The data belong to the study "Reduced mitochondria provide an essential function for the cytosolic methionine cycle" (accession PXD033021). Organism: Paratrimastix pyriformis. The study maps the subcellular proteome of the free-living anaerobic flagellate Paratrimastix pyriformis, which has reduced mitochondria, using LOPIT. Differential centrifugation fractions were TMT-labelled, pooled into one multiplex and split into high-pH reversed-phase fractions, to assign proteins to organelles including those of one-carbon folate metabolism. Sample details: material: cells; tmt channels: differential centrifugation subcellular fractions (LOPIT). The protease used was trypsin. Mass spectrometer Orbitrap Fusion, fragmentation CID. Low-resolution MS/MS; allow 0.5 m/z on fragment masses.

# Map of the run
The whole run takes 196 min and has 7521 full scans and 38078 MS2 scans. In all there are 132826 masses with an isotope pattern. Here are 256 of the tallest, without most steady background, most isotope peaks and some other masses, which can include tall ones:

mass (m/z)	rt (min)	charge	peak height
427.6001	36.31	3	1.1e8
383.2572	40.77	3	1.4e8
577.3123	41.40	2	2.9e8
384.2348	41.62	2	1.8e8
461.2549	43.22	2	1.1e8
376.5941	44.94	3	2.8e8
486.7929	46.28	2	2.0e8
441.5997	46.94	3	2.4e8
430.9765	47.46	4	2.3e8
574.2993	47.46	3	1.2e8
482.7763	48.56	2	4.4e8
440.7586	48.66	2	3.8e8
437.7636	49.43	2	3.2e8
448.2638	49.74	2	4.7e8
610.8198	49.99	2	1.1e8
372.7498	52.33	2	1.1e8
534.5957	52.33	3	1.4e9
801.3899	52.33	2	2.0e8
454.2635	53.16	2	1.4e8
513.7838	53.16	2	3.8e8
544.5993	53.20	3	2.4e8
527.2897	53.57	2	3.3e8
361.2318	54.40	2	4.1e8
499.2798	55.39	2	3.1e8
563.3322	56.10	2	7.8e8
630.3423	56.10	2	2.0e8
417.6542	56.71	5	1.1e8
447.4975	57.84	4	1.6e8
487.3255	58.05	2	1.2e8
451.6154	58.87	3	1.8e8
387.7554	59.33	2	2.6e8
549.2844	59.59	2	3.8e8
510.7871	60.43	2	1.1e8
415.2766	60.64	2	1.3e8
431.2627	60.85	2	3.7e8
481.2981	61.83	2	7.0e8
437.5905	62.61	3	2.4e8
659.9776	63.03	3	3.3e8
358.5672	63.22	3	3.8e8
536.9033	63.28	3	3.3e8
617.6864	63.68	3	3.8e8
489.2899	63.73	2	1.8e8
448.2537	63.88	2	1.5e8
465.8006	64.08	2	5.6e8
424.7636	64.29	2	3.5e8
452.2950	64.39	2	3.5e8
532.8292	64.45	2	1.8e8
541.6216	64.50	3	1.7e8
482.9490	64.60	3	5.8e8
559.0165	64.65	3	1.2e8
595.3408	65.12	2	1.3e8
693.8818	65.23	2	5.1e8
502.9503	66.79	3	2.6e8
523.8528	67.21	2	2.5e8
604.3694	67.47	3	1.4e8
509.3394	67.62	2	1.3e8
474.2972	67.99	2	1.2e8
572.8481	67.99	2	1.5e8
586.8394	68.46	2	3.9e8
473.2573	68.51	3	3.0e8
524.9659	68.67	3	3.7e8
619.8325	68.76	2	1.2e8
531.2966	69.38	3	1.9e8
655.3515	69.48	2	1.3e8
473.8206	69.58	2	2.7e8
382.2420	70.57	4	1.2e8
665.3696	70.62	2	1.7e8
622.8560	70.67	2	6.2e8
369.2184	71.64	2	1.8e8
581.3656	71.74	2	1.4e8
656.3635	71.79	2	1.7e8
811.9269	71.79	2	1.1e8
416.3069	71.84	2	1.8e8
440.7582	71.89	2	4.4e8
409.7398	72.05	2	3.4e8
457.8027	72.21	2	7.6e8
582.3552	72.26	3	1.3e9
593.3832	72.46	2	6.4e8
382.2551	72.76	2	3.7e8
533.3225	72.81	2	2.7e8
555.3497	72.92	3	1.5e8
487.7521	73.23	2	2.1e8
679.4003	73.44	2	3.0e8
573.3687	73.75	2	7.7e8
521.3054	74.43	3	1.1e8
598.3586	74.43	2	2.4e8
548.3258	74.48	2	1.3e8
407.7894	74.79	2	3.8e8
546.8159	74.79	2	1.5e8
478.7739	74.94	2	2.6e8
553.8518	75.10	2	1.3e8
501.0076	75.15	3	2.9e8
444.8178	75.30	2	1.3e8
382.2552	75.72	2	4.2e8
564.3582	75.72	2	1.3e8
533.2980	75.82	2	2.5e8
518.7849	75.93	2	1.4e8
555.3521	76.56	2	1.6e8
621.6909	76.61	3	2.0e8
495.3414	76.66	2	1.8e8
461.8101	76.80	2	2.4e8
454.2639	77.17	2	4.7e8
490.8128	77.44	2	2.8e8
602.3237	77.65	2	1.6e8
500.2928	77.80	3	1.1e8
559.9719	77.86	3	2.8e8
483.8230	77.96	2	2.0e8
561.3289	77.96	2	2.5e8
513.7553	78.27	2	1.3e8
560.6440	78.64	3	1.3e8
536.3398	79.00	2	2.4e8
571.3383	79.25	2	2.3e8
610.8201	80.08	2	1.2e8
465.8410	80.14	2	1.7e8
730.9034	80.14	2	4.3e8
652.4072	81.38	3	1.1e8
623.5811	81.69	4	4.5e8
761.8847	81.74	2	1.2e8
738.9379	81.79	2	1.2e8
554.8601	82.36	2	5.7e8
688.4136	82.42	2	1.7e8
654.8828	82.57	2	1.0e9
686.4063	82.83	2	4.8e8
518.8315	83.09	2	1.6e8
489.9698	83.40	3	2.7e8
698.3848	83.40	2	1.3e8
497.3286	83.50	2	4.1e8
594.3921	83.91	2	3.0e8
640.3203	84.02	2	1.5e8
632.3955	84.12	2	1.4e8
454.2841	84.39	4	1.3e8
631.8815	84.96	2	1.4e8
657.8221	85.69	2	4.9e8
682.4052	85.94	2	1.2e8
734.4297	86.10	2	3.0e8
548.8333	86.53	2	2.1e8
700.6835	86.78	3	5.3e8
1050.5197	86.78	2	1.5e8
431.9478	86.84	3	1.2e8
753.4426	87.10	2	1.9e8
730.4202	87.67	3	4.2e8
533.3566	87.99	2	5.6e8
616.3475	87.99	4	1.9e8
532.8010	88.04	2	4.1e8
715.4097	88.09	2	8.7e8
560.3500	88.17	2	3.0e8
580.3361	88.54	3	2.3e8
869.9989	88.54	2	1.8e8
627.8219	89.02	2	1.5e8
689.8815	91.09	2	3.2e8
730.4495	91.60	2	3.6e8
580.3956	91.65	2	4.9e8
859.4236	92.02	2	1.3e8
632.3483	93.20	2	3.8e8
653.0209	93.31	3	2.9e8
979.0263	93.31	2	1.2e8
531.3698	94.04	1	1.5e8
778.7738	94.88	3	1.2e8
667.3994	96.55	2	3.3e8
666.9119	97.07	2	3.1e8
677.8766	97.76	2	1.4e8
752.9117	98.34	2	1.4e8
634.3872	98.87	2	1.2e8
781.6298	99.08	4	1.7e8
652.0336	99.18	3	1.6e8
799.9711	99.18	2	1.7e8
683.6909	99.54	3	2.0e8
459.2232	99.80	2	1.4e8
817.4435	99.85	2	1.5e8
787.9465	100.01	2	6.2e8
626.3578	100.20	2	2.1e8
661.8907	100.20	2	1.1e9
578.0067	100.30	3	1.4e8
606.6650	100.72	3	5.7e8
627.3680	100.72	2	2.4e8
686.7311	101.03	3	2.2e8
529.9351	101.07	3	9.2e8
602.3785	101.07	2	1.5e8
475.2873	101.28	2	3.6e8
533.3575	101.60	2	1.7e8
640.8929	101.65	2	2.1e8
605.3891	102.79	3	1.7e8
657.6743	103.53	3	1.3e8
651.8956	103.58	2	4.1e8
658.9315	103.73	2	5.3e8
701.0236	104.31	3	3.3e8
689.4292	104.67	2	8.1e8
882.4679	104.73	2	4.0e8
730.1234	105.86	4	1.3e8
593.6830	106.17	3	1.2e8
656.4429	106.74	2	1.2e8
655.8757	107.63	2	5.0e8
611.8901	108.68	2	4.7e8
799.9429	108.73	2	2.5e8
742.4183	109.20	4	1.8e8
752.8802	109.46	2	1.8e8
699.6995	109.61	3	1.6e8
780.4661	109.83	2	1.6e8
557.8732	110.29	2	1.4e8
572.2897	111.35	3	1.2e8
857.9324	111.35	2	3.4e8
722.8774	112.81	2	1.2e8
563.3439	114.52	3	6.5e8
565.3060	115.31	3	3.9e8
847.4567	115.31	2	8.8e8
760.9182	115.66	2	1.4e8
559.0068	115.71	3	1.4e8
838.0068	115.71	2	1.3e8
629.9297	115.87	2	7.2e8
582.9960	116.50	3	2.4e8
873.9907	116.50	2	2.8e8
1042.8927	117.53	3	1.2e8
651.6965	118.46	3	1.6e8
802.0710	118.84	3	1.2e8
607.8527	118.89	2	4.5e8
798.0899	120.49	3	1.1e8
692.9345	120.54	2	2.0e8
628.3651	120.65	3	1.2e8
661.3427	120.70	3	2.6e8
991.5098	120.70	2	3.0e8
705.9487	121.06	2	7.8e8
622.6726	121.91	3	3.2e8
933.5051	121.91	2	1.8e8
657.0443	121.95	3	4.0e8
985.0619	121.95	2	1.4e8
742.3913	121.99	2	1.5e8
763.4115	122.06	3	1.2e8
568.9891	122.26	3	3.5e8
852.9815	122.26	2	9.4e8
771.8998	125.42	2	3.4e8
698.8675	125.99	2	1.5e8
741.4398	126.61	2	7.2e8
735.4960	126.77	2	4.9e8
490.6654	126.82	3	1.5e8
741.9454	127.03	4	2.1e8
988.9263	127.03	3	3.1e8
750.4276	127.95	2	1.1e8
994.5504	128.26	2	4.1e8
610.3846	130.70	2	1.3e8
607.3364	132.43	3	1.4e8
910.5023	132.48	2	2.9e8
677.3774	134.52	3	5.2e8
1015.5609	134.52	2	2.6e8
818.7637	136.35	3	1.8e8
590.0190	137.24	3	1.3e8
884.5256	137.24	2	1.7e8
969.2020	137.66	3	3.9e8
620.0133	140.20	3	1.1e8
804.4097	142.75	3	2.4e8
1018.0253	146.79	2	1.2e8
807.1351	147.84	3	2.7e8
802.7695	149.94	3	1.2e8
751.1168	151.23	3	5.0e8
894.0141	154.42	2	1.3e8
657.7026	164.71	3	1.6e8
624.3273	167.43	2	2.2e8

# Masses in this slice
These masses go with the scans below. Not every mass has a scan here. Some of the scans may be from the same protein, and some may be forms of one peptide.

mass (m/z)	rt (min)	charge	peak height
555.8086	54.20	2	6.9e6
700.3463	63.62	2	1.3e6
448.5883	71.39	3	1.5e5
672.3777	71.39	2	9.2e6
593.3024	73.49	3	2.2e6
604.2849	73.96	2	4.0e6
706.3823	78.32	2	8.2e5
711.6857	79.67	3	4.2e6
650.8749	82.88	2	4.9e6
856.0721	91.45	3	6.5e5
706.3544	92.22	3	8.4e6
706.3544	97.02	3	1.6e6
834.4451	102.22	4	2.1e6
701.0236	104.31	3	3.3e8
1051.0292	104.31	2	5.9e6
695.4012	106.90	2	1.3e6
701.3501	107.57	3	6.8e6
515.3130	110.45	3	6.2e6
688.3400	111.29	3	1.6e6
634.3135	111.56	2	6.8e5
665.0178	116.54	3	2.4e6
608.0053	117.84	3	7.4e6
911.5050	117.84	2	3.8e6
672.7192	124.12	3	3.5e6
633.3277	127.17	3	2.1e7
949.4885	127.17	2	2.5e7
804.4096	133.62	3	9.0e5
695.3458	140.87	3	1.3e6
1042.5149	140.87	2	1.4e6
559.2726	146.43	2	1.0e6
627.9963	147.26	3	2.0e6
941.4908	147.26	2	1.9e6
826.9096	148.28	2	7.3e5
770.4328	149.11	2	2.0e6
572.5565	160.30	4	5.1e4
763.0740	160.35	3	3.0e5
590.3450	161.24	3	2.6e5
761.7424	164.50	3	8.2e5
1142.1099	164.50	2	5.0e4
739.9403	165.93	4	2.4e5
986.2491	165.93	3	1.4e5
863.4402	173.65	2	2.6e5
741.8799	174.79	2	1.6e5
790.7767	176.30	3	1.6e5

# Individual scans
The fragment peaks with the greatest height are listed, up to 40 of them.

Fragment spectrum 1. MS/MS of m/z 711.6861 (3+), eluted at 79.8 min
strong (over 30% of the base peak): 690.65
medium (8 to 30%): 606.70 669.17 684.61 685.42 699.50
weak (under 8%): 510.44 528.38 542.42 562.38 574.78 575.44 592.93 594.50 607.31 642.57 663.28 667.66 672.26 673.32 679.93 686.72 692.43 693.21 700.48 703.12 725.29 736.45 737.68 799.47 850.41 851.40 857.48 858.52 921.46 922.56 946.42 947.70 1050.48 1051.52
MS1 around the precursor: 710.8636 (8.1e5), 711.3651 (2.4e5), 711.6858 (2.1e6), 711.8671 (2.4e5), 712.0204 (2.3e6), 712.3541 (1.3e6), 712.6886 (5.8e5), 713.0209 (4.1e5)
Labelled peaks:
m/z 594.50: y10 2+
m/z 606.70: b8 2+
m/z 685.42: b4
m/z 690.65: b10-H2O 2+
m/z 699.50: b10 2+
m/z 736.45: y6
m/z 799.47: b5
m/z 850.41: y7
m/z 921.46: y8
m/z 922.56: y8 isotope
m/z 946.42: b6
m/z 1050.48: y9
Proposed peptides: {"[TMT6plex]-QLVDNM[Oxidation]HEANPM[Oxidation]LGFR": "probable"}

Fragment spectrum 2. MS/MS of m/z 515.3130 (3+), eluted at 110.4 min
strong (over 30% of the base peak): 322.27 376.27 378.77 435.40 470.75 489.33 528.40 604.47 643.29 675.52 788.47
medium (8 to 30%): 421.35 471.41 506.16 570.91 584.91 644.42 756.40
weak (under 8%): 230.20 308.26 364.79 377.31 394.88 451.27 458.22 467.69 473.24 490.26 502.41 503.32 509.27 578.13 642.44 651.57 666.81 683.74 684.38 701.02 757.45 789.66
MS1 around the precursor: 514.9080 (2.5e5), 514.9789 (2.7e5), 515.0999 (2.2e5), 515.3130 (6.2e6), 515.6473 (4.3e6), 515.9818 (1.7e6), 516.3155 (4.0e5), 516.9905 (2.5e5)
Labelled peaks:
m/z 322.27: b3 2+
m/z 376.27: y1
m/z 378.77: b4 2+
m/z 394.88: y5 2+
m/z 435.40: b5 2+
m/z 451.27: y6 2+
m/z 470.75: b6 2+
m/z 489.33: y2
m/z 490.26: y2 isotope
m/z 506.16: b2
m/z 528.40: b7 2+
m/z 584.91: b8 2+
m/z 604.47: y3
m/z 643.29: b3
m/z 644.42: b3 isotope
m/z 675.52: y4
m/z 756.40: b4
m/z 757.45: b4 isotope
m/z 788.47: y5
m/z 789.66: y5 isotope
Proposed peptides: {"[TMT6plex]-FEHILADIK[TMT6plex]": "secure"}

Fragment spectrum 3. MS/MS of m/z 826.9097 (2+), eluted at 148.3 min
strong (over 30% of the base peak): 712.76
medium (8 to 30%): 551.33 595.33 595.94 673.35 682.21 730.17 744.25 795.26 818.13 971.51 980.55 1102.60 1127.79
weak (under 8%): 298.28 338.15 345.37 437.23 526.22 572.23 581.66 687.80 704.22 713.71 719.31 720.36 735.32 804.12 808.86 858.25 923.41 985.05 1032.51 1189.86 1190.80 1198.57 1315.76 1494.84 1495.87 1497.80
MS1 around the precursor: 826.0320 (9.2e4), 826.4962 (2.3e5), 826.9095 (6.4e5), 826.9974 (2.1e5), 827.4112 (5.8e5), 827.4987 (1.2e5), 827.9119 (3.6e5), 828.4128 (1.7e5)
Labelled peaks:
m/z 298.28: a3
m/z 338.15: y2
m/z 526.22: b5
m/z 551.33: y4
m/z 673.35: b6
m/z 682.21: y5
m/z 712.76: y12 2+
m/z 730.17: b7
m/z 795.26: y6
m/z 818.13: p-H2O 2+
m/z 858.25: b8
m/z 923.41: y7
m/z 971.51: b9
m/z 980.55: y8
m/z 1102.60: b10
m/z 1127.79: y9
m/z 1315.76: b12
Proposed peptides: {"DLPEAFGQLMNVYR": "secure"}

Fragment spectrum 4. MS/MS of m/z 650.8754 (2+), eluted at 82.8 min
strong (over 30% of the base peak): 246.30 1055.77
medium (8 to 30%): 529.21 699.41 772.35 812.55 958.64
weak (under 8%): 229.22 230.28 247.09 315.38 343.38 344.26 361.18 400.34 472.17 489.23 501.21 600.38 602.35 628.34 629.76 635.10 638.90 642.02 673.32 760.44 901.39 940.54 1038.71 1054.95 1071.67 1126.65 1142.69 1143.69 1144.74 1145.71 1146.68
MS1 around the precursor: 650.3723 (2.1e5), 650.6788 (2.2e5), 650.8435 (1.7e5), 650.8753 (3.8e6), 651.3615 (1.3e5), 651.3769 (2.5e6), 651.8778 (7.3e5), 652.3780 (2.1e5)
Labelled peaks:
m/z 229.22: y2-NH3
m/z 246.30: y2
m/z 315.38: a1
m/z 343.38: b1
m/z 361.18: y3
m/z 400.34: b2
m/z 489.23: y4
m/z 501.21: a3
m/z 529.21: b3
m/z 602.35: y5
m/z 628.34: b4
m/z 642.02: p-H2O 2+
m/z 673.32: y6
m/z 699.41: b5
m/z 772.35: y7
m/z 812.55: b6
m/z 958.64: y9
m/z 1055.77: b8
m/z 1126.65: b9
Proposed peptides: {"[TMT6plex]-LGEVAIQDAR": "secure"}

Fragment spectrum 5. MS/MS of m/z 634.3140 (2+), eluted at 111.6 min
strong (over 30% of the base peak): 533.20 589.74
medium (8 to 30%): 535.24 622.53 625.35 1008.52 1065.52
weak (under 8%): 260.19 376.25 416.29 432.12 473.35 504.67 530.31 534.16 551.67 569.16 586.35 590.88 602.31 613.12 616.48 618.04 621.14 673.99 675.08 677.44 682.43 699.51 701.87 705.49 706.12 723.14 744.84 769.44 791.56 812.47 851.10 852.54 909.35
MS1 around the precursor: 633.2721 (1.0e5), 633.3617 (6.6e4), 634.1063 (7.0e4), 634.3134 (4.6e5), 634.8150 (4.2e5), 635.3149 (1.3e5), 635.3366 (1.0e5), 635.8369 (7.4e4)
Labelled peaks:
m/z 260.19: y3
m/z 416.29: y5
m/z 535.24: a3
m/z 625.35: p-H2O 2+
m/z 852.54: b5
m/z 1008.52: b7
m/z 1065.52: b8
Proposed peptides: {"[TMT6plex]-EFGC[Carbamidomethyl]EGVGLA": "secure"}

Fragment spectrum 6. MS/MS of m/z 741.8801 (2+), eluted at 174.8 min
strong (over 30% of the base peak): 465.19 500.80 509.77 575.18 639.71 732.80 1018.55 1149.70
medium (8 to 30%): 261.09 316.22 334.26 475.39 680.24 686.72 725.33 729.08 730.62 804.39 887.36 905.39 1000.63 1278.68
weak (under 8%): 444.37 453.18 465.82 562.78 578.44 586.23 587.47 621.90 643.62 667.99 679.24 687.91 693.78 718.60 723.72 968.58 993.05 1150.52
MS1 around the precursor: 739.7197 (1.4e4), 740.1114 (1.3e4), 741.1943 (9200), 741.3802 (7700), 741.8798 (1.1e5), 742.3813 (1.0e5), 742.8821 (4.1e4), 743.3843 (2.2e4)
Labelled peaks:
m/z 316.22: y2-H2O
m/z 334.26: y2
m/z 465.19: y3
m/z 578.44: y4
m/z 586.23: b4
m/z 679.24: y5
m/z 732.80: p-H2O 2+
m/z 804.39: b6
m/z 887.36: b7-H2O
m/z 905.39: b7
m/z 968.58: y8
m/z 1000.63: b8-H2O
m/z 1018.55: b8
m/z 1149.70: b9
m/z 1150.52: b9 isotope
m/z 1278.68: b10
Proposed peptides: {"[TMT6plex]-VEGAFATIMEW": "secure"}

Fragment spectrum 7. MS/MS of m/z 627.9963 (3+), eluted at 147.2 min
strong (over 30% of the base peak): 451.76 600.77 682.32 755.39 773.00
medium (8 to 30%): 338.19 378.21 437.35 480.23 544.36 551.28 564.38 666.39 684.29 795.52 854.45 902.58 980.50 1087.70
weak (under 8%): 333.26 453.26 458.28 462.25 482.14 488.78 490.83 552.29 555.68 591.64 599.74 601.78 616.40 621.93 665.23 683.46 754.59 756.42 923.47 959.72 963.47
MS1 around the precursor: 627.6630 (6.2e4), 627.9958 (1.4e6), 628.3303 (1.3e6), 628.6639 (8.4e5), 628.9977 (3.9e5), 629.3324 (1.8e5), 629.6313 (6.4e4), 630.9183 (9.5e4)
Compared with scan 3, this peptide measures about 229.16 Da heavier. Recurring here: that scan's y2, y4, y5, y6, y7 and y8. Shifted by that mass: scan 3's b5 to 755.39, b6 to 902.58, b8 to 1087.70.
Labelled peaks:
m/z 338.19: y2
m/z 378.21: b5 2+
m/z 437.35: y3
m/z 451.76: b6 2+
m/z 458.28: b2
m/z 462.25: y7 2+
m/z 480.23: b7 2+
m/z 490.83: y8 2+
m/z 544.36: b8 2+
m/z 551.28: y4
m/z 552.29: y4 isotope
m/z 564.38: y9 2+
m/z 599.74: y10 2+
m/z 600.77: b9 2+
m/z 665.23: y5-NH3
m/z 666.39: b10 2+ or b4-H2O
m/z 682.32: y5
m/z 683.46: y5 isotope
m/z 684.29: b4
m/z 755.39: b5
m/z 756.42: b5 isotope
m/z 773.00: b12 2+
m/z 795.52: y6
m/z 854.45: b13 2+
m/z 902.58: b6
m/z 923.47: y7
m/z 963.47: y8-NH3
m/z 980.50: y8
m/z 1087.70: b8
Proposed peptides: {"[TMT6plex]-DLPEAFGQLMNVYR": "secure"}

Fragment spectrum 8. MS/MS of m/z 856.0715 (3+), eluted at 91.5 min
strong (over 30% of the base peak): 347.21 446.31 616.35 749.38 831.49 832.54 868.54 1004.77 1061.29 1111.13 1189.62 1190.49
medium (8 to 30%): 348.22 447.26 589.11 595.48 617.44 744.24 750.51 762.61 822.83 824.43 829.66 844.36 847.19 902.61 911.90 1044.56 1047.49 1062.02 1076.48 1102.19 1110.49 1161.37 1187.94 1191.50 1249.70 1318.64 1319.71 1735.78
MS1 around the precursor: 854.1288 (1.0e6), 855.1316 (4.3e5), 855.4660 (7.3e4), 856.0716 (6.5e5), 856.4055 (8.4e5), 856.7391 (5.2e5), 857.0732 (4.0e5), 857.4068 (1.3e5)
Labelled peaks:
m/z 347.21: y3
m/z 446.31: y4
m/z 447.26: y4 isotope
m/z 595.48: b8 2+
m/z 616.35: y6
m/z 617.44: y6 isotope
m/z 749.38: b4
m/z 750.51: b4 isotope
m/z 831.49: y8
m/z 832.54: y8 isotope
m/z 868.54: b13 2+
m/z 911.90: b14 2+
m/z 1004.77: b16 2+
m/z 1044.56: y10
m/z 1061.29: b17 2+
m/z 1076.48: b7
m/z 1110.49: b18 2+
m/z 1161.37: b19 2+
m/z 1189.62: b8
m/z 1190.49: b8 isotope
m/z 1318.64: b9
m/z 1319.71: b9 isotope
m/z 1735.78: b13
Proposed peptides: {"[TMT6plex]-EETC[Carbamidomethyl]PDDIEGM[Oxidation]NVSQGIVTAR": "secure"}

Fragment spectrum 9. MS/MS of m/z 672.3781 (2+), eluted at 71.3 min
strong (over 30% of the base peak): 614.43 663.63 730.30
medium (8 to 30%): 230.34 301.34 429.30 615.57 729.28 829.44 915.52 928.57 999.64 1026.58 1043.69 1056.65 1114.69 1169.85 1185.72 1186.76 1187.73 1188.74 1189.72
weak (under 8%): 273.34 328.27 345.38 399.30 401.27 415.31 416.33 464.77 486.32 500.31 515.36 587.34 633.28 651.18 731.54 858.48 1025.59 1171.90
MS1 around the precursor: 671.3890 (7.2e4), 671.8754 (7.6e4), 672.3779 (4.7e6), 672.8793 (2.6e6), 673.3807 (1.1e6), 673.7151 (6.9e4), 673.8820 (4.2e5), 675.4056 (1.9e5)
Labelled peaks:
m/z 273.34: a1
m/z 301.34: b1
m/z 328.27: y3-NH3
m/z 345.38: y3
m/z 399.30: y4-NH3
m/z 401.27: a2
m/z 416.33: y4
m/z 429.30: b2
m/z 486.32: b3
m/z 515.36: y5
m/z 587.34: a4
m/z 614.43: y6
m/z 663.63: p-H2O 2+
m/z 729.28: y7
m/z 730.30: b5
m/z 829.44: b6
m/z 858.48: y8
m/z 915.52: y9
m/z 928.57: b7
m/z 999.64: b8
m/z 1025.59: y10-H2O
m/z 1026.58: y10-NH3
m/z 1043.69: y10
m/z 1056.65: b9
m/z 1169.85: b10
Proposed peptides: {"[TMT6plex]-AQGEDVVAGIR": "secure"}

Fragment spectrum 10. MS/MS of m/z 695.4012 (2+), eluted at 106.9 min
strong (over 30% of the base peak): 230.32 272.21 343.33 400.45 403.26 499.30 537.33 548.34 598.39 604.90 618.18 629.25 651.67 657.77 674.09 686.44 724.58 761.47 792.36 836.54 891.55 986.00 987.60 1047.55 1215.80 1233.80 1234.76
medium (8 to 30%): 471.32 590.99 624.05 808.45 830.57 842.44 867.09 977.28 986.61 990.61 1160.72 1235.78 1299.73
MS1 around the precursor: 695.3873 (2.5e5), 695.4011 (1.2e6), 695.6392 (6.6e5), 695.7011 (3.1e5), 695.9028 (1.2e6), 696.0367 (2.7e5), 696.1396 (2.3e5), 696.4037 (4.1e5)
Labelled peaks:
m/z 272.21: y2-H2O
m/z 343.33: b1
m/z 403.26: y3
m/z 471.32: a3
m/z 499.30: b3
m/z 598.39: b4
m/z 629.25: y5
m/z 686.44: p-H2O 2+
m/z 761.47: b5
m/z 792.36: y6
m/z 830.57: a6
m/z 891.55: y7
m/z 987.60: b7
m/z 990.61: y8
m/z 1047.55: y9
m/z 1215.80: b9
Proposed peptides: {"[TMT6plex]-LGVVYPEIN[Deamidated]R": "probable"}

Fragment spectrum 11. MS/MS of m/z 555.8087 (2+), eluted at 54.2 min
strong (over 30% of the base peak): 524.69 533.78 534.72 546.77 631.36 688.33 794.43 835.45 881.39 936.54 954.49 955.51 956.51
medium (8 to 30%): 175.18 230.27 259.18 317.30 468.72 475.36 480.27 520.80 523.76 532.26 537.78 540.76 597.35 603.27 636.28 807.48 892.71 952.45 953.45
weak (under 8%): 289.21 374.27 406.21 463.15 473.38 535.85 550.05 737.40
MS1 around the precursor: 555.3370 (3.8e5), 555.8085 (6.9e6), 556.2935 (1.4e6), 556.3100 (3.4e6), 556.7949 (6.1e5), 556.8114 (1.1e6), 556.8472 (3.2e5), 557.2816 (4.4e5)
Labelled peaks:
m/z 175.18: y1
m/z 259.18: y2-NH3
m/z 289.21: a1
m/z 317.30: b1
m/z 374.27: b2
m/z 406.21: y3-NH3
m/z 463.15: y4-NH3
m/z 475.36: b3
m/z 480.27: y4
m/z 532.26: b4
m/z 546.77: p-H2O 2+
m/z 631.36: b5
m/z 636.28: y6
m/z 688.33: b6
m/z 737.40: y7
m/z 794.43: y8
m/z 807.48: a7
m/z 835.45: b7
m/z 936.54: b8
Proposed peptides: {"[TMT6plex]-SGTGVGFTR": "secure"}

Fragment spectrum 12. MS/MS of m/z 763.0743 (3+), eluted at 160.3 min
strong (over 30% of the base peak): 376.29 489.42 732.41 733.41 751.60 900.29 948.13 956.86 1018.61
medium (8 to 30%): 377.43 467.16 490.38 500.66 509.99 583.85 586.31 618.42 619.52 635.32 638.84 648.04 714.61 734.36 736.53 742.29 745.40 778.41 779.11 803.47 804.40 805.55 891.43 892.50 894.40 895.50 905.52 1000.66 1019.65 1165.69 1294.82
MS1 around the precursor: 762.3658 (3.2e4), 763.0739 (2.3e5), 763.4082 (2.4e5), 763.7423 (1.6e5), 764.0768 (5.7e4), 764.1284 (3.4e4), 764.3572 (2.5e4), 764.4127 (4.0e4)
Compared with scan 6, this peptide measures about 804.46 Da heavier. Recurring here: scan 6's b4, b6, b7 and b8.
Labelled peaks:
m/z 376.29: y1
m/z 377.43: y1 isotope
m/z 489.42: y2
m/z 490.38: y2 isotope
m/z 509.99: b8 2+
m/z 586.31: b4
m/z 618.42: y3
m/z 619.52: y3 isotope
m/z 635.32: y8 2+
m/z 638.84: b10-H2O 2+
m/z 648.04: b10 2+
m/z 732.41: y4
m/z 742.29: y10 2+
m/z 803.47: y5
m/z 804.40: b6
m/z 805.55: b6 isotope
m/z 900.29: b14 2+
m/z 905.52: b7
m/z 956.86: b15 2+
m/z 1018.61: b8
m/z 1019.65: b8 isotope
m/z 1165.69: b9
Proposed peptides: {"[TMT6plex]-VEGAFATIM[Oxidation]EW[Trp->Kynurenin]ANEIK[TMT6plex]": "probable"}

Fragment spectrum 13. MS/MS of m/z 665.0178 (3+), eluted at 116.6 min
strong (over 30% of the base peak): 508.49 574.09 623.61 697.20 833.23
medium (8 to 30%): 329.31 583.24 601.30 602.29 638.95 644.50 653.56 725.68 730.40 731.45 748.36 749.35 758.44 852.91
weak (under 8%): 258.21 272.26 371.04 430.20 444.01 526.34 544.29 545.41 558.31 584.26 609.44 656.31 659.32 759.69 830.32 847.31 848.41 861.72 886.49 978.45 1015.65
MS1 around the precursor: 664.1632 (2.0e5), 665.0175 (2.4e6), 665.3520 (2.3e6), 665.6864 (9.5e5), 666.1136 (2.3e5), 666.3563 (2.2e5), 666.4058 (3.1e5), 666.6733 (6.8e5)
Labelled peaks:
m/z 272.26: y2
m/z 329.31: y3
m/z 430.20: y4
m/z 508.49: b8 2+
m/z 526.34: y5-H2O
m/z 544.29: y5
m/z 545.41: y5 isotope
m/z 558.31: b4
m/z 574.09: b9 2+
m/z 583.24: y6-H2O
m/z 601.30: y6
m/z 602.29: y6 isotope
m/z 609.44: y11-H2O 2+
m/z 623.61: b10 2+
m/z 697.20: b11 2+
m/z 725.68: b12 2+
m/z 730.40: y7-H2O
m/z 748.36: y7
m/z 749.35: y7 isotope
m/z 758.44: b6
m/z 833.23: b14 2+
m/z 847.31: y8
m/z 852.91: b15-H2O 2+ or b15-NH3 2+
m/z 886.49: b7
m/z 978.45: y9
m/z 1015.65: b8
Proposed peptides: {"[TMT6plex]-GTAVTVQEMVFGNTGPR": "secure"}

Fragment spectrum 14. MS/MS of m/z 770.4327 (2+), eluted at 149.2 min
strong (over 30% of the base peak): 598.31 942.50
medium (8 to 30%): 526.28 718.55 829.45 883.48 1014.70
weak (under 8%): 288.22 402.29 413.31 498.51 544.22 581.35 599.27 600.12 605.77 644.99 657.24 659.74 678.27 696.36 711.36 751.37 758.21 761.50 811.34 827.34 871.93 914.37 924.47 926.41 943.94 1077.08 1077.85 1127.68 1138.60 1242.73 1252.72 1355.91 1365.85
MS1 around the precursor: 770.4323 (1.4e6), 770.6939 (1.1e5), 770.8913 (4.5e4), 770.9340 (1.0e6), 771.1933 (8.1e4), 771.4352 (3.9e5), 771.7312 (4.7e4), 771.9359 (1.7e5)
Labelled peaks:
m/z 288.22: y2
m/z 402.29: y3
m/z 413.31: b4
m/z 498.51: a5
m/z 526.28: b5
m/z 581.35: y5-NH3
m/z 598.31: y5
m/z 599.27: y5 isotope
m/z 657.24: b6
m/z 711.36: y6
m/z 751.37: y7-NH3
m/z 761.50: p-H2O 2+
m/z 811.34: b8-H2O
m/z 829.45: b8
m/z 883.48: y8
m/z 924.47: b9-H2O
m/z 942.50: b9
m/z 1014.70: y9
m/z 1127.68: y10
m/z 1138.60: b11
m/z 1242.73: y11
m/z 1252.72: b12
m/z 1365.85: b13
Proposed peptides: {"ALLDIMDGLPVNIR": "uncertain", "AILDIMDGLPVNIR": "uncertain"}

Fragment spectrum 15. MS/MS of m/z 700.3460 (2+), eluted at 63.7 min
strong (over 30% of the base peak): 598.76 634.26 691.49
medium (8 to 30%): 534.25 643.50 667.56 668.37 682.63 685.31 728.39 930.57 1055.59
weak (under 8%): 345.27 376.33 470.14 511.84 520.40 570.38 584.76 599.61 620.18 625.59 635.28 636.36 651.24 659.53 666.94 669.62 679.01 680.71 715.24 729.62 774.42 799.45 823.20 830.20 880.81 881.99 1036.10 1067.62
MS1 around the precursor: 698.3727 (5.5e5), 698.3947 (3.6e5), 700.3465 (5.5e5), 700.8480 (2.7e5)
Labelled peaks:
m/z 470.14: y4
m/z 534.25: b7 2+
m/z 570.38: b3
m/z 598.76: b8 2+
m/z 634.26: b9 2+
m/z 667.56: b4-H2O
m/z 668.37: b4-NH3
m/z 685.31: b4
m/z 691.49: p-H2O 2+
m/z 715.24: y6
m/z 799.45: b5
m/z 830.20: y7
m/z 930.57: b6
m/z 1067.62: b7
Proposed peptides: {"[TMT6plex]-QLVDNMHEAN": "secure"}

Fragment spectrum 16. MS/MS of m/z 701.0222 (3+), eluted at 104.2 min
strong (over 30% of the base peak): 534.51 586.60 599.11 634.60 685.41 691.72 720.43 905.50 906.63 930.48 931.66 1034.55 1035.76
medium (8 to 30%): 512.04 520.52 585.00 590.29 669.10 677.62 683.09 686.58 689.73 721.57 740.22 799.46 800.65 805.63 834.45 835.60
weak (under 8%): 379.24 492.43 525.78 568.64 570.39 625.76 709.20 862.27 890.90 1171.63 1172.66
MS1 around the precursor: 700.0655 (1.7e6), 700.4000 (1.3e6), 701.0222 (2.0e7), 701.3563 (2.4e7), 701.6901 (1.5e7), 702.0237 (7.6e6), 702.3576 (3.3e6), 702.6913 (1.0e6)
Compared with scan 15, the neutral mass is about 701.37 Da heavier. Recurring here: that scan's b3, b4, b5, b6, b7 2+, b8 2+ and b9 2+. Moved by the same mass: scan 15's y4 to 1171.63 (y10 here).
Labelled peaks:
m/z 379.24: y3
m/z 492.43: y4
m/z 534.51: b7 2+
m/z 570.39: b3
m/z 586.60: y10 2+
m/z 590.29: b8-NH3 2+ or b8-H2O 2+
m/z 599.11: b8 2+
m/z 634.60: b9 2+
m/z 685.41: b4
m/z 686.58: b4 isotope
m/z 691.72: b10 2+
m/z 709.20: y12 2+
m/z 720.43: y6
m/z 721.57: y6 isotope
m/z 740.22: b11 2+
m/z 799.46: b5
m/z 800.65: b5 isotope
m/z 805.63: b12 2+
m/z 834.45: y7
m/z 835.60: y7 isotope
m/z 862.27: b13 2+
m/z 890.90: b14 2+
m/z 905.50: y8
m/z 930.48: b6
m/z 931.66: b6 isotope
m/z 1034.55: y9
m/z 1171.63: y10
m/z 1172.66: y10 isotope
Proposed peptides: {"[TMT6plex]-QLVDNMHEANPMLGFR": "secure"}

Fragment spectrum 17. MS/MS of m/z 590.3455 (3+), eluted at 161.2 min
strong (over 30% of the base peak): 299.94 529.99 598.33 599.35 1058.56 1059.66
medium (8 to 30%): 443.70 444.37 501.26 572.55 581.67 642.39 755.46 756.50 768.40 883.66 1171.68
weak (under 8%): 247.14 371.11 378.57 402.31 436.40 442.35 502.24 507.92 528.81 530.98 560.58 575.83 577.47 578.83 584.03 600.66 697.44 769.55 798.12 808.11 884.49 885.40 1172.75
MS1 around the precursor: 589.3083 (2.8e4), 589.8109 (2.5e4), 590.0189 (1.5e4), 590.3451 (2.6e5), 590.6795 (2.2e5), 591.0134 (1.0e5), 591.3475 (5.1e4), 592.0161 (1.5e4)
Labelled peaks:
m/z 299.94: y5 2+
m/z 402.31: y3
m/z 442.35: y8 2+
m/z 443.70: b6 2+
m/z 501.26: y4
m/z 507.92: y9 2+
m/z 529.99: b8 2+
m/z 577.47: b9-H2O 2+
m/z 598.33: y5
m/z 642.39: b4
m/z 755.46: b5
m/z 756.50: b5 isotope
m/z 768.40: y7
m/z 769.55: y7 isotope
m/z 798.12: b13 2+
m/z 883.66: y8
m/z 884.49: y8 isotope
m/z 1058.56: b8
m/z 1171.68: b9
m/z 1172.75: b9 isotope
Proposed peptides: {"[TMT6plex]-ALLDIMDGLPVNIR": "uncertain", "[TMT6plex]-AILDIMDGLPVNIR": "uncertain"}

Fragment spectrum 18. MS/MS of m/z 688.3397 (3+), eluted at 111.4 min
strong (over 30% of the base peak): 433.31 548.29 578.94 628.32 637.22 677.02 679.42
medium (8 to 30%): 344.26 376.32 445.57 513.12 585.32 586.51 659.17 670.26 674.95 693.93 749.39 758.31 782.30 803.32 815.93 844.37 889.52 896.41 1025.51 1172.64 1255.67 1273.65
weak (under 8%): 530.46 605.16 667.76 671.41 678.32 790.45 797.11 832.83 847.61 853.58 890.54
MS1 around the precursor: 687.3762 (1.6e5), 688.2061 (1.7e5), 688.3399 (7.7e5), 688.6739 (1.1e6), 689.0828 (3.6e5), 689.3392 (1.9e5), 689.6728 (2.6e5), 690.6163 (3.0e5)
Labelled peaks:
m/z 376.32: y1
m/z 433.31: y2
m/z 513.12: b6 2+
m/z 530.46: y3-H2O
m/z 548.29: y3
m/z 628.32: b8-H2O 2+
m/z 637.22: b8 2+
m/z 693.93: b9 2+
m/z 749.39: b4
m/z 758.31: b10 2+
m/z 790.45: y5
m/z 815.93: b11 2+
m/z 844.37: b12 2+
m/z 896.41: b5
m/z 1025.51: b6
m/z 1172.64: b7
m/z 1255.67: b8-H2O
m/z 1273.65: b8
Proposed peptides: {"[TMT6plex]-EM[Oxidation]QDFEFTIEDGK[TMT6plex]": "secure"}

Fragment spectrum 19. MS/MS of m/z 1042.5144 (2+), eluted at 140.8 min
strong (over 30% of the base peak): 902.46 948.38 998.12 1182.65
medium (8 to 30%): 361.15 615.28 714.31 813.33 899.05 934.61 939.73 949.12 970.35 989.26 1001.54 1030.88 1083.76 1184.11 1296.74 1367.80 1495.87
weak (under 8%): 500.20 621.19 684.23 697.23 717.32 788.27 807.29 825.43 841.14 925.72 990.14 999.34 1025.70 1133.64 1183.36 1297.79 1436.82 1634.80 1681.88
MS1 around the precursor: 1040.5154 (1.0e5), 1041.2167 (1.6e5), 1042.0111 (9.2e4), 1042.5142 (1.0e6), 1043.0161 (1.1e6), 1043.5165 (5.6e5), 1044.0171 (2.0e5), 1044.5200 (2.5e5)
Labelled peaks:
m/z 361.15: b1
m/z 621.19: b3
m/z 717.32: y7
m/z 788.27: y8
m/z 807.29: b5
m/z 902.46: y9
m/z 970.35: b6
m/z 1001.54: y10
m/z 1083.76: b7
m/z 1182.65: b8
m/z 1296.74: b9
m/z 1297.79: b9 isotope
m/z 1367.80: b10
m/z 1495.87: b11
m/z 1681.88: b13
Proposed peptides: {"[TMT6plex]-MPYGEYLVNAQGEDVVA": "secure"}

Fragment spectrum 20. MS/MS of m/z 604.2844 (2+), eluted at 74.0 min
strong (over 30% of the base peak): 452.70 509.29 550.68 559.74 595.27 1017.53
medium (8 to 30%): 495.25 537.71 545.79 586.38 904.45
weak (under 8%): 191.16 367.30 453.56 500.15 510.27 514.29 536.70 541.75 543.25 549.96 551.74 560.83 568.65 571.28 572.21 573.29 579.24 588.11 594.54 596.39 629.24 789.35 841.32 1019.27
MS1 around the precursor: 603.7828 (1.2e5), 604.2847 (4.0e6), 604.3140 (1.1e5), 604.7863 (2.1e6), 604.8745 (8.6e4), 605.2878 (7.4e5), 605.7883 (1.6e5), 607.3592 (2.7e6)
Labelled peaks:
m/z 191.16: y2
m/z 367.30: b1
m/z 452.70: b5 2+
m/z 509.29: b6 2+
m/z 514.29: b2
m/z 559.74: b7 2+
m/z 579.24: y5
m/z 595.27: p-H2O 2+
m/z 629.24: b3
m/z 789.35: b4
m/z 904.45: b5
m/z 1017.53: b6
Proposed peptides: {"[TMT6plex]-HFDC[Carbamidomethyl]DLTA": "secure"}

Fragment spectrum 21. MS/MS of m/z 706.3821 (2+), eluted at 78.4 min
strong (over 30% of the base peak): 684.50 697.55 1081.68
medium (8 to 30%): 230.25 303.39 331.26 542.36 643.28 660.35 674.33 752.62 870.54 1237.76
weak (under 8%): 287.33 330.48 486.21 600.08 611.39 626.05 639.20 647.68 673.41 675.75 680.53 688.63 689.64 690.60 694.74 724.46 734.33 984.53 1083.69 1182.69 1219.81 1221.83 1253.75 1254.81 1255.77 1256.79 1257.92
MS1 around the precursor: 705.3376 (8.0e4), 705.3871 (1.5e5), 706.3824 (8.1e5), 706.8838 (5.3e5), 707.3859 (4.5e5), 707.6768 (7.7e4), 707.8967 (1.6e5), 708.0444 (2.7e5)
Labelled peaks:
m/z 287.33: y2-NH3
m/z 303.39: a1
m/z 331.26: b1
m/z 542.36: b3
m/z 611.39: a4
m/z 643.28: y5-NH3
m/z 660.35: y5
m/z 697.55: p-H2O 2+
m/z 724.46: a5
m/z 752.62: b5
m/z 870.54: y7
m/z 984.53: y8
m/z 1081.68: y9
m/z 1219.81: b9-H2O
m/z 1237.76: b9
Proposed peptides: {"[TMT6plex]-TPNPIPQMER": "secure"}

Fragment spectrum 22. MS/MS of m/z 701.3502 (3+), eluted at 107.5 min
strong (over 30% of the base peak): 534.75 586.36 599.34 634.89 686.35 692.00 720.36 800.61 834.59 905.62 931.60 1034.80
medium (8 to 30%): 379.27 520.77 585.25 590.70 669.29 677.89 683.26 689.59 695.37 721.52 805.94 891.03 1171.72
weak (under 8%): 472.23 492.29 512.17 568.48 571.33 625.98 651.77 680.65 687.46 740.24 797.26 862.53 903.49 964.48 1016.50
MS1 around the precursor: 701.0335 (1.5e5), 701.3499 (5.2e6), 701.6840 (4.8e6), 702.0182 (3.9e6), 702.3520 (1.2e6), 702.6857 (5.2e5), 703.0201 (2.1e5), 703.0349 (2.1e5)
Against scan 16, this peptide measures about 0.98 Da heavier. Shared peaks include scan 16's y3, y4, y6, y7, y8, y9, y10 and y10 2+.
Labelled peaks:
m/z 379.27: y3
m/z 492.29: y4
m/z 586.36: y10 2+
m/z 590.70: b8-H2O 2+
m/z 599.34: b8 2+
m/z 625.98: b9-H2O 2+
m/z 634.89: b9 2+
m/z 683.26: b10-H2O 2+ or b10-NH3 2+
m/z 692.00: b10 2+
m/z 720.36: y6
m/z 721.52: y6 isotope
m/z 800.61: b5
m/z 805.94: b12 2+
m/z 834.59: y7
m/z 862.53: b13 2+
m/z 891.03: b14 2+
m/z 905.62: y8
m/z 931.60: b6
m/z 964.48: b15 2+
m/z 1034.80: y9
m/z 1171.72: y10
Proposed peptides: {"[TMT6plex]-Q[Deamidated]LVDNMHEANPMLGFR": "secure"}

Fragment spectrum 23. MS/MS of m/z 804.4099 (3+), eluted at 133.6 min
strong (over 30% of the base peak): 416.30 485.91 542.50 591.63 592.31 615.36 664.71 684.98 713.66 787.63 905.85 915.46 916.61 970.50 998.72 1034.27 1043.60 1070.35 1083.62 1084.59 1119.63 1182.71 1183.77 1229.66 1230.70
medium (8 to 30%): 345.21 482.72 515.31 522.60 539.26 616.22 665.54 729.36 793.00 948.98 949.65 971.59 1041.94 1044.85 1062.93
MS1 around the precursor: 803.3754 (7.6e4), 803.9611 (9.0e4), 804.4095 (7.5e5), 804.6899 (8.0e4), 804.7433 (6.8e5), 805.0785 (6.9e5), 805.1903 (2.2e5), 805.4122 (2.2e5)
Compared with scan 19, the neutral mass is about 327.19 Da heavier. Shared peaks include that scan's b6, b7 and b8. Shifted by that mass: scan 19's y9 to 1229.66 (y12 here).
Labelled peaks:
m/z 345.21: y3
m/z 416.30: y4
m/z 515.31: y5
m/z 522.60: y10 2+
m/z 615.36: y12 2+
m/z 664.71: y13 2+
m/z 684.98: b10 2+
m/z 729.36: y7
m/z 915.46: y9
m/z 916.61: y9 isotope
m/z 948.98: b15 2+
m/z 970.50: b6
m/z 971.59: b6 isotope
m/z 998.72: b16 2+
m/z 1034.27: b17 2+
m/z 1043.60: y10
m/z 1062.93: b18 2+
m/z 1083.62: b7
m/z 1084.59: b7 isotope
m/z 1182.71: b8
m/z 1183.77: b8 isotope
m/z 1229.66: y12
m/z 1230.70: y12 isotope
Proposed peptides: {"[TMT6plex]-MPYGEYLVN[Deamidated]AQGEDVVAGIR": "favoured", "[TMT6plex]-MPYGEYLVNAQ[Deamidated]GEDVVAGIR": "outside chance"}

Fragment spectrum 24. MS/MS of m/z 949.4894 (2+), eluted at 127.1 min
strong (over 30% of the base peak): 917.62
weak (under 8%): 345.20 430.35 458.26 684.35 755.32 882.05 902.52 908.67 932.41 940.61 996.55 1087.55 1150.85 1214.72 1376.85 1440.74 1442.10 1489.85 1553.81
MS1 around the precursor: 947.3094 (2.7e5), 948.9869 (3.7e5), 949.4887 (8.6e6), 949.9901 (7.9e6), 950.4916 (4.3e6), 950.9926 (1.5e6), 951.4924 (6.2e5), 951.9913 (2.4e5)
Relative to scan 7, the neutral mass is about 16.00 Da heavier. The peaks in common include that scan's b2, b4, b6 and b8. Shifted by that mass: that scan's y8 to 996.55.
Labelled peaks:
m/z 345.20: b1
m/z 430.35: a2
m/z 458.26: b2
m/z 684.35: b4
m/z 902.52: b6
m/z 940.61: p-H2O 2+
m/z 996.55: y8
m/z 1087.55: b8
m/z 1440.74: y12
m/z 1553.81: y13
Proposed peptides: {"[TMT6plex]-DLPEAFGQLM[Oxidation]NVYR": "probable"}

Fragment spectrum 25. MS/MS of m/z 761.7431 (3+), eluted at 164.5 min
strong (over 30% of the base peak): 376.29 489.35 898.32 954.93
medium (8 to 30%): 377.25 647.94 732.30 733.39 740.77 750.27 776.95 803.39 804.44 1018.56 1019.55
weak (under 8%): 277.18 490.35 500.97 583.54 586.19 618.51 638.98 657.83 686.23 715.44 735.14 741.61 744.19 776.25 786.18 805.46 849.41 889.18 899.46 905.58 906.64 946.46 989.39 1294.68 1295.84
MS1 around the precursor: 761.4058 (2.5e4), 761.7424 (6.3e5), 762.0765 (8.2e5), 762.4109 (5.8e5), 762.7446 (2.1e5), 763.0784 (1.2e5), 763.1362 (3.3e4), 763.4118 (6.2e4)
Compared with scan 12, this peptide measures about 3.99 Da lighter. Recurring here: scan 12's b6, b7, b8, b10 2+, y1, y2, y3 and y5. Shifted by that mass, divided by the ion's charge: that scan's b14 2+ to 898.32, b15 2+ to 954.93.
Labelled peaks:
m/z 376.29: y1
m/z 377.25: y1 isotope
m/z 489.35: y2
m/z 490.35: y2 isotope
m/z 500.97: b8-H2O 2+
m/z 583.54: b9 2+
m/z 586.19: b4
m/z 618.51: y3
m/z 638.98: b10-H2O 2+
m/z 647.94: b10 2+
m/z 740.77: b11 2+ or y10 2+
m/z 803.39: y5
m/z 804.44: b6
m/z 805.46: b6 isotope
m/z 849.41: y12 2+
m/z 898.32: b14 2+
m/z 905.58: b7
m/z 906.64: b7 isotope
m/z 954.93: b15 2+
m/z 1018.56: b8
m/z 1294.68: b10
Proposed peptides: {"[TMT6plex]-VEGAFATIM[Oxidation]EWANEIK[TMT6plex]": "secure"}

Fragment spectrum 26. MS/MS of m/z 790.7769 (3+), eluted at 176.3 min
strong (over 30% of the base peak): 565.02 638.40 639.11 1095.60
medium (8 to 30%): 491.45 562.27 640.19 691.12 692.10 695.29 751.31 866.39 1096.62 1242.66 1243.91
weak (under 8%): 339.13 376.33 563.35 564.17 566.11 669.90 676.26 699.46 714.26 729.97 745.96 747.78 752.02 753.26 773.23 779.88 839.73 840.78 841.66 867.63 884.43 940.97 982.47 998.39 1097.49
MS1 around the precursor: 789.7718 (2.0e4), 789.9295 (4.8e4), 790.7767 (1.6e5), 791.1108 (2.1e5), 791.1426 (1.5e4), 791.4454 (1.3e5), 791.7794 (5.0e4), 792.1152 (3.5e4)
Labelled peaks:
m/z 376.33: y1
m/z 491.45: y2
m/z 562.27: y3
m/z 563.35: y3 isotope
m/z 565.02: y8 2+
m/z 638.40: y9 2+
m/z 691.12: y4
m/z 695.29: y10 2+
m/z 751.31: y11 2+
m/z 866.39: y13 2+
m/z 982.47: b9
m/z 1095.60: b10
m/z 1096.62: b10 isotope
m/z 1242.66: b11
Proposed peptides: {"IDPNSLTQLLFPQLVEADK[TMT6plex]": "secure"}

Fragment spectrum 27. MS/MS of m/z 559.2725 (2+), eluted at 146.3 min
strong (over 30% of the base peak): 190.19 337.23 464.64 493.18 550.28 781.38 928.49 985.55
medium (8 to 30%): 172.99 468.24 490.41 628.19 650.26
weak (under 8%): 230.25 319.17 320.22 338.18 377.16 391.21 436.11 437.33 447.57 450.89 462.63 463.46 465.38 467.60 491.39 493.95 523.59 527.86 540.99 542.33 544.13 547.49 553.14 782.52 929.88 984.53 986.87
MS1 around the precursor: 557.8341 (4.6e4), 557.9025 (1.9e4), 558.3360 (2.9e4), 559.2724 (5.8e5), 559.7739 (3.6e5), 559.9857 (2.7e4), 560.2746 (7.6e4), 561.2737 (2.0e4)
Labelled peaks:
m/z 172.99: y2-NH3
m/z 190.19: y2
m/z 319.17: y3-H2O
m/z 320.22: y3-NH3
m/z 337.23: y3
m/z 377.16: b1
m/z 468.24: y4
m/z 490.41: b2
m/z 491.39: b2 isotope
m/z 550.28: p-H2O 2+
m/z 628.19: y5
m/z 650.26: b3
m/z 781.38: b4
m/z 782.52: b4 isotope
m/z 928.49: b5
m/z 985.55: b6
Proposed peptides: {"[TMT6plex]-FLC[Carbamidomethyl]MFGN": "uncertain", "[TMT6plex]-FIC[Carbamidomethyl]MFGN": "uncertain"}

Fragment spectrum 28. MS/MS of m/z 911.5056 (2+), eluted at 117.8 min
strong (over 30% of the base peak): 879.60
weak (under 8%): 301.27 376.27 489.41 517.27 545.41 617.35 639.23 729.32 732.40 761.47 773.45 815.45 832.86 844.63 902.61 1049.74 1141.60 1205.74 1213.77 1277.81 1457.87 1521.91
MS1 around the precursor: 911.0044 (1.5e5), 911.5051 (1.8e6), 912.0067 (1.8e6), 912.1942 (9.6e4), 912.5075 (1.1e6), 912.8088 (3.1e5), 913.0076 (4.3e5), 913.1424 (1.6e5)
Labelled peaks:
m/z 301.27: b1
m/z 376.27: y1
m/z 489.41: y2
m/z 545.41: b3
m/z 617.35: y3
m/z 639.23: y9 2+
m/z 761.47: y11 2+
m/z 773.45: b5
m/z 844.63: b6
m/z 879.60: y5
m/z 1205.74: b9
m/z 1277.81: y9
m/z 1521.91: y11
Proposed peptides: {"[TMT6plex]-APFPMAVM[Oxidation]DQLK[TMT6plex]": "secure"}

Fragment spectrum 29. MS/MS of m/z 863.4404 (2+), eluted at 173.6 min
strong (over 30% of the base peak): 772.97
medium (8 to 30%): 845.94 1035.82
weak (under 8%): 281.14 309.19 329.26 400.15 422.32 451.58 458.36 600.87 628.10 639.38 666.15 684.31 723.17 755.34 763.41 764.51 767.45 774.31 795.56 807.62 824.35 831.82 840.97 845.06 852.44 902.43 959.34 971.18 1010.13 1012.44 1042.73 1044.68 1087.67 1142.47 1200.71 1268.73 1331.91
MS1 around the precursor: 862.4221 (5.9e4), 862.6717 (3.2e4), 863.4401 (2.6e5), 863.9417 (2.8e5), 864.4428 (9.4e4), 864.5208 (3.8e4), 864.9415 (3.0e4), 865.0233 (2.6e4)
Against scan 7, the neutral mass is about 156.10 Da lighter. Recurring here: scan 7's b2, b4, b5, b6 and b8. Moved by the same mass: scan 7's y6 to 639.38 (y5 here), y8 to 824.35 (y7 here).
Labelled peaks:
m/z 458.36: b2
m/z 639.38: y5
m/z 684.31: b4
m/z 755.34: b5
m/z 824.35: y7
m/z 902.43: b6
m/z 1087.67: b8
m/z 1200.71: b9
m/z 1268.73: y11
m/z 1331.91: b10
Proposed peptides: {"[TMT6plex]-DLPEAFGQLMNVY": "secure"}

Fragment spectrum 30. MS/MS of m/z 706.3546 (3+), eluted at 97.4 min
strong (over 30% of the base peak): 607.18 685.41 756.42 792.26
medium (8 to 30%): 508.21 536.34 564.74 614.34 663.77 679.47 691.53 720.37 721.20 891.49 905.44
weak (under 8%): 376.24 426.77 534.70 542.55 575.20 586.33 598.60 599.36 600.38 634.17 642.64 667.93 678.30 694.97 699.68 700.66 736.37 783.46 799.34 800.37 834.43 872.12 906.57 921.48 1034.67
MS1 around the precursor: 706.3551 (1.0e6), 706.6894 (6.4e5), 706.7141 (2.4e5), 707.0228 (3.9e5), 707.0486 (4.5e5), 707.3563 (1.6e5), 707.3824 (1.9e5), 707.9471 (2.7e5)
Compared with scan 1, this peptide measures about 15.99 Da lighter. The peaks in common include scan 1's b4, b5 and b8 2+. Moved by the same mass, divided by the ion's charge: scan 1's y6 to 720.37, y7 to 834.43, y8 to 905.44, y9 to 1034.67, y10 2+ to 586.33.
Labelled peaks:
m/z 586.33: y10 2+
m/z 607.18: b8 2+
m/z 685.41: b4
m/z 720.37: y6
m/z 799.34: b5
m/z 834.43: y7
m/z 905.44: y8
m/z 906.57: y8 isotope
m/z 1034.67: y9
Proposed peptides: {"[TMT6plex]-QLVDNM[Oxidation]HEANPMLGFR": "probable"}

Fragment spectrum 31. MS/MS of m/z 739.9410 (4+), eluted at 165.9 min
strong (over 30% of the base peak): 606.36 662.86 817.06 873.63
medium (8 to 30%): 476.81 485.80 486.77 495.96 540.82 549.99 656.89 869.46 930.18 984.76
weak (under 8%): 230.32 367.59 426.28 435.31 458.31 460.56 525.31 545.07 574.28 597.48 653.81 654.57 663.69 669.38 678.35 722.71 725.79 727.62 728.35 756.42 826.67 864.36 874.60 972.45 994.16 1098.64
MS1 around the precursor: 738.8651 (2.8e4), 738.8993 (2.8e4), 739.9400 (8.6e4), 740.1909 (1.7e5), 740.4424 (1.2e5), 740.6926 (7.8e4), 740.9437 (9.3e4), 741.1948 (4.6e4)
Labelled peaks:
m/z 458.31: b2
m/z 485.80: b7 2+
m/z 549.99: b8 2+
m/z 606.36: b9 2+
m/z 662.86: b10 2+
m/z 669.38: b4
m/z 727.62: b11-H2O 2+
m/z 756.42: b5
m/z 817.06: y10 2+
m/z 869.46: b6
m/z 873.63: y11 2+
m/z 930.18: y12 2+
m/z 994.16: y13 2+
m/z 1098.64: b8
Proposed peptides: {"[TMT6plex]-IDPNSLTQLLFPQLVEADK[TMT6plex]K[TMT6plex]": "secure"}

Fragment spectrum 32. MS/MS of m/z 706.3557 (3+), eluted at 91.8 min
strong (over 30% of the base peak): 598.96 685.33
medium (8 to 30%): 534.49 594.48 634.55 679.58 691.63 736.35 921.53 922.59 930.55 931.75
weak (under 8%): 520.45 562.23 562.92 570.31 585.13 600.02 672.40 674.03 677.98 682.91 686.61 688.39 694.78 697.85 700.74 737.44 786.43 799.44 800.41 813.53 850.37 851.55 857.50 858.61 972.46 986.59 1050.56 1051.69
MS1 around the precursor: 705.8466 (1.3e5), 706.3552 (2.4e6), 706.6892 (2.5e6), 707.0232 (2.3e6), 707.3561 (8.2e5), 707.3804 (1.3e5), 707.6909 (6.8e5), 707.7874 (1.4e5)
Against scan 1, this peptide measures about 15.99 Da lighter. Recurring here: that scan's b4, b5, y6, y7, y8 and y10 2+. Shifted by that mass, divided by the ion's charge: scan 1's b6 to 930.55, b8 2+ to 598.96, b10 2+ to 691.63.
Labelled peaks:
m/z 534.49: b7 2+
m/z 570.31: b3
m/z 594.48: y10 2+
m/z 598.96: b8 2+
m/z 634.55: b9 2+
m/z 685.33: b4
m/z 691.63: b10 2+
m/z 736.35: y6
m/z 737.44: y6 isotope
m/z 799.44: b5
m/z 800.41: b5 isotope
m/z 813.53: b12 2+
m/z 850.37: y7
m/z 921.53: y8
m/z 930.55: b6
m/z 931.75: b6 isotope
Proposed peptides: {"[TMT6plex]-QLVDNMHEANPM[Oxidation]LGFR": "secure"}

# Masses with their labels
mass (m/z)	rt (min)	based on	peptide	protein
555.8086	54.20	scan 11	[TMT6plex]-SGTGVGFTR	PPDK
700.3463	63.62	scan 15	[TMT6plex]-QLVDNMHEAN	PPDK
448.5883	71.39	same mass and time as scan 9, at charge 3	[TMT6plex]-AQGEDVVAGIR	PPDK
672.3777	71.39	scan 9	[TMT6plex]-AQGEDVVAGIR	PPDK
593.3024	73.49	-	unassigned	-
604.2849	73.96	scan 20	[TMT6plex]-HFDC[Carbamidomethyl]DLTA	PPDK
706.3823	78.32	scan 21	[TMT6plex]-TPNPIPQMER	PPDK
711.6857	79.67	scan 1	[TMT6plex]-QLVDNM[Oxidation]HEANPM[Oxidation]LGFR	PPDK
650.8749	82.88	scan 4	[TMT6plex]-LGEVAIQDAR	PPDK
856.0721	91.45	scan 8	[TMT6plex]-EETC[Carbamidomethyl]PDDIEGM[Oxidation]NVSQGIVTAR	PPDK
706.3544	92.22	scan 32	[TMT6plex]-QLVDNMHEANPM[Oxidation]LGFR	PPDK
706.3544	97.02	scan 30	[TMT6plex]-QLVDNM[Oxidation]HEANPMLGFR	PPDK
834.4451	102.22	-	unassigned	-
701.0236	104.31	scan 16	[TMT6plex]-QLVDNMHEANPMLGFR	PPDK
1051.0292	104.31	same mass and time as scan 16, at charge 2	[TMT6plex]-QLVDNMHEANPMLGFR	PPDK
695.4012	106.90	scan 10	[TMT6plex]-LGVVYPEIN[Deamidated]R	PPDK
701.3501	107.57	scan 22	[TMT6plex]-Q[Deamidated]LVDNMHEANPMLGFR	PPDK
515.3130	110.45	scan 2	[TMT6plex]-FEHILADIK[TMT6plex]	PPDK
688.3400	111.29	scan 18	[TMT6plex]-EM[Oxidation]QDFEFTIEDGK[TMT6plex]	PPDK
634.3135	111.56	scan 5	[TMT6plex]-EFGC[Carbamidomethyl]EGVGLA	PPDK
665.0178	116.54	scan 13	[TMT6plex]-GTAVTVQEMVFGNTGPR	PPDK
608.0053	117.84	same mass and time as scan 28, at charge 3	[TMT6plex]-APFPMAVM[Oxidation]DQLK[TMT6plex]	PPDK
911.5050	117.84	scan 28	[TMT6plex]-APFPMAVM[Oxidation]DQLK[TMT6plex]	PPDK
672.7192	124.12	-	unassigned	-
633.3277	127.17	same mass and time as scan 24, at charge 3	[TMT6plex]-DLPEAFGQLM[Oxidation]NVYR	PPDK
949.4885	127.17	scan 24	[TMT6plex]-DLPEAFGQLM[Oxidation]NVYR	PPDK
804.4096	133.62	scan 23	[TMT6plex]-MPYGEYLVN[Deamidated]AQGEDVVAGIR (site uncertain)	PPDK
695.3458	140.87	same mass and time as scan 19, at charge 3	[TMT6plex]-MPYGEYLVNAQGEDVVA	PPDK
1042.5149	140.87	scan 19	[TMT6plex]-MPYGEYLVNAQGEDVVA	PPDK
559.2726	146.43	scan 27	[TMT6plex]-FLC[Carbamidomethyl]MFGN (I or L uncertain)	PPDK
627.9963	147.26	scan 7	[TMT6plex]-DLPEAFGQLMNVYR	PPDK
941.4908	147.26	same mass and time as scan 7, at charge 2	[TMT6plex]-DLPEAFGQLMNVYR	PPDK
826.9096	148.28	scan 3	DLPEAFGQLMNVYR	PPDK
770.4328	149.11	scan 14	ALLDIMDGLPVNIR (I or L uncertain)	PPDK
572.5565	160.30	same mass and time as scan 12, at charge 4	[TMT6plex]-VEGAFATIM[Oxidation]EW[Trp->Kynurenin]ANEIK[TMT6plex]	PPDK
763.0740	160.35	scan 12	[TMT6plex]-VEGAFATIM[Oxidation]EW[Trp->Kynurenin]ANEIK[TMT6plex]	PPDK
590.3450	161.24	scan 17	[TMT6plex]-ALLDIMDGLPVNIR (I or L uncertain)	PPDK
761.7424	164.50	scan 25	[TMT6plex]-VEGAFATIM[Oxidation]EWANEIK[TMT6plex]	PPDK
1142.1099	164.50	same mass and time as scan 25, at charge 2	[TMT6plex]-VEGAFATIM[Oxidation]EWANEIK[TMT6plex]	PPDK
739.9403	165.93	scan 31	[TMT6plex]-IDPNSLTQLLFPQLVEADK[TMT6plex]K[TMT6plex]	PPDK
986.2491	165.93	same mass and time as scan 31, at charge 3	[TMT6plex]-IDPNSLTQLLFPQLVEADK[TMT6plex]K[TMT6plex]	PPDK
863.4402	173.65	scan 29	[TMT6plex]-DLPEAFGQLMNVY	PPDK
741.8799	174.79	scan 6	[TMT6plex]-VEGAFATIMEW	PPDK
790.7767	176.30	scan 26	IDPNSLTQLLFPQLVEADK[TMT6plex]	PPDK

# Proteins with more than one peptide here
- Scans 1, 2, 3, 4, 5, 6, 7, 8, 9, 10, 11, 12, 13, 14, 15, 16, 17, 18, 19, 20, 21, 22, 23, 24, 25, 26, 27, 28, 29, 30, 31 and 32: 24 peptides of Pyruvate, phosphate dikinase (PPDK, A0SNX6). These scans cover residues 131-137, 147-155, 161-168, 188-199, 228-253, 261-304, 312-324, 362-381, 423-443, 502-527, 546-555, 599-612, 645-660 and 664-673 of its 878 residues.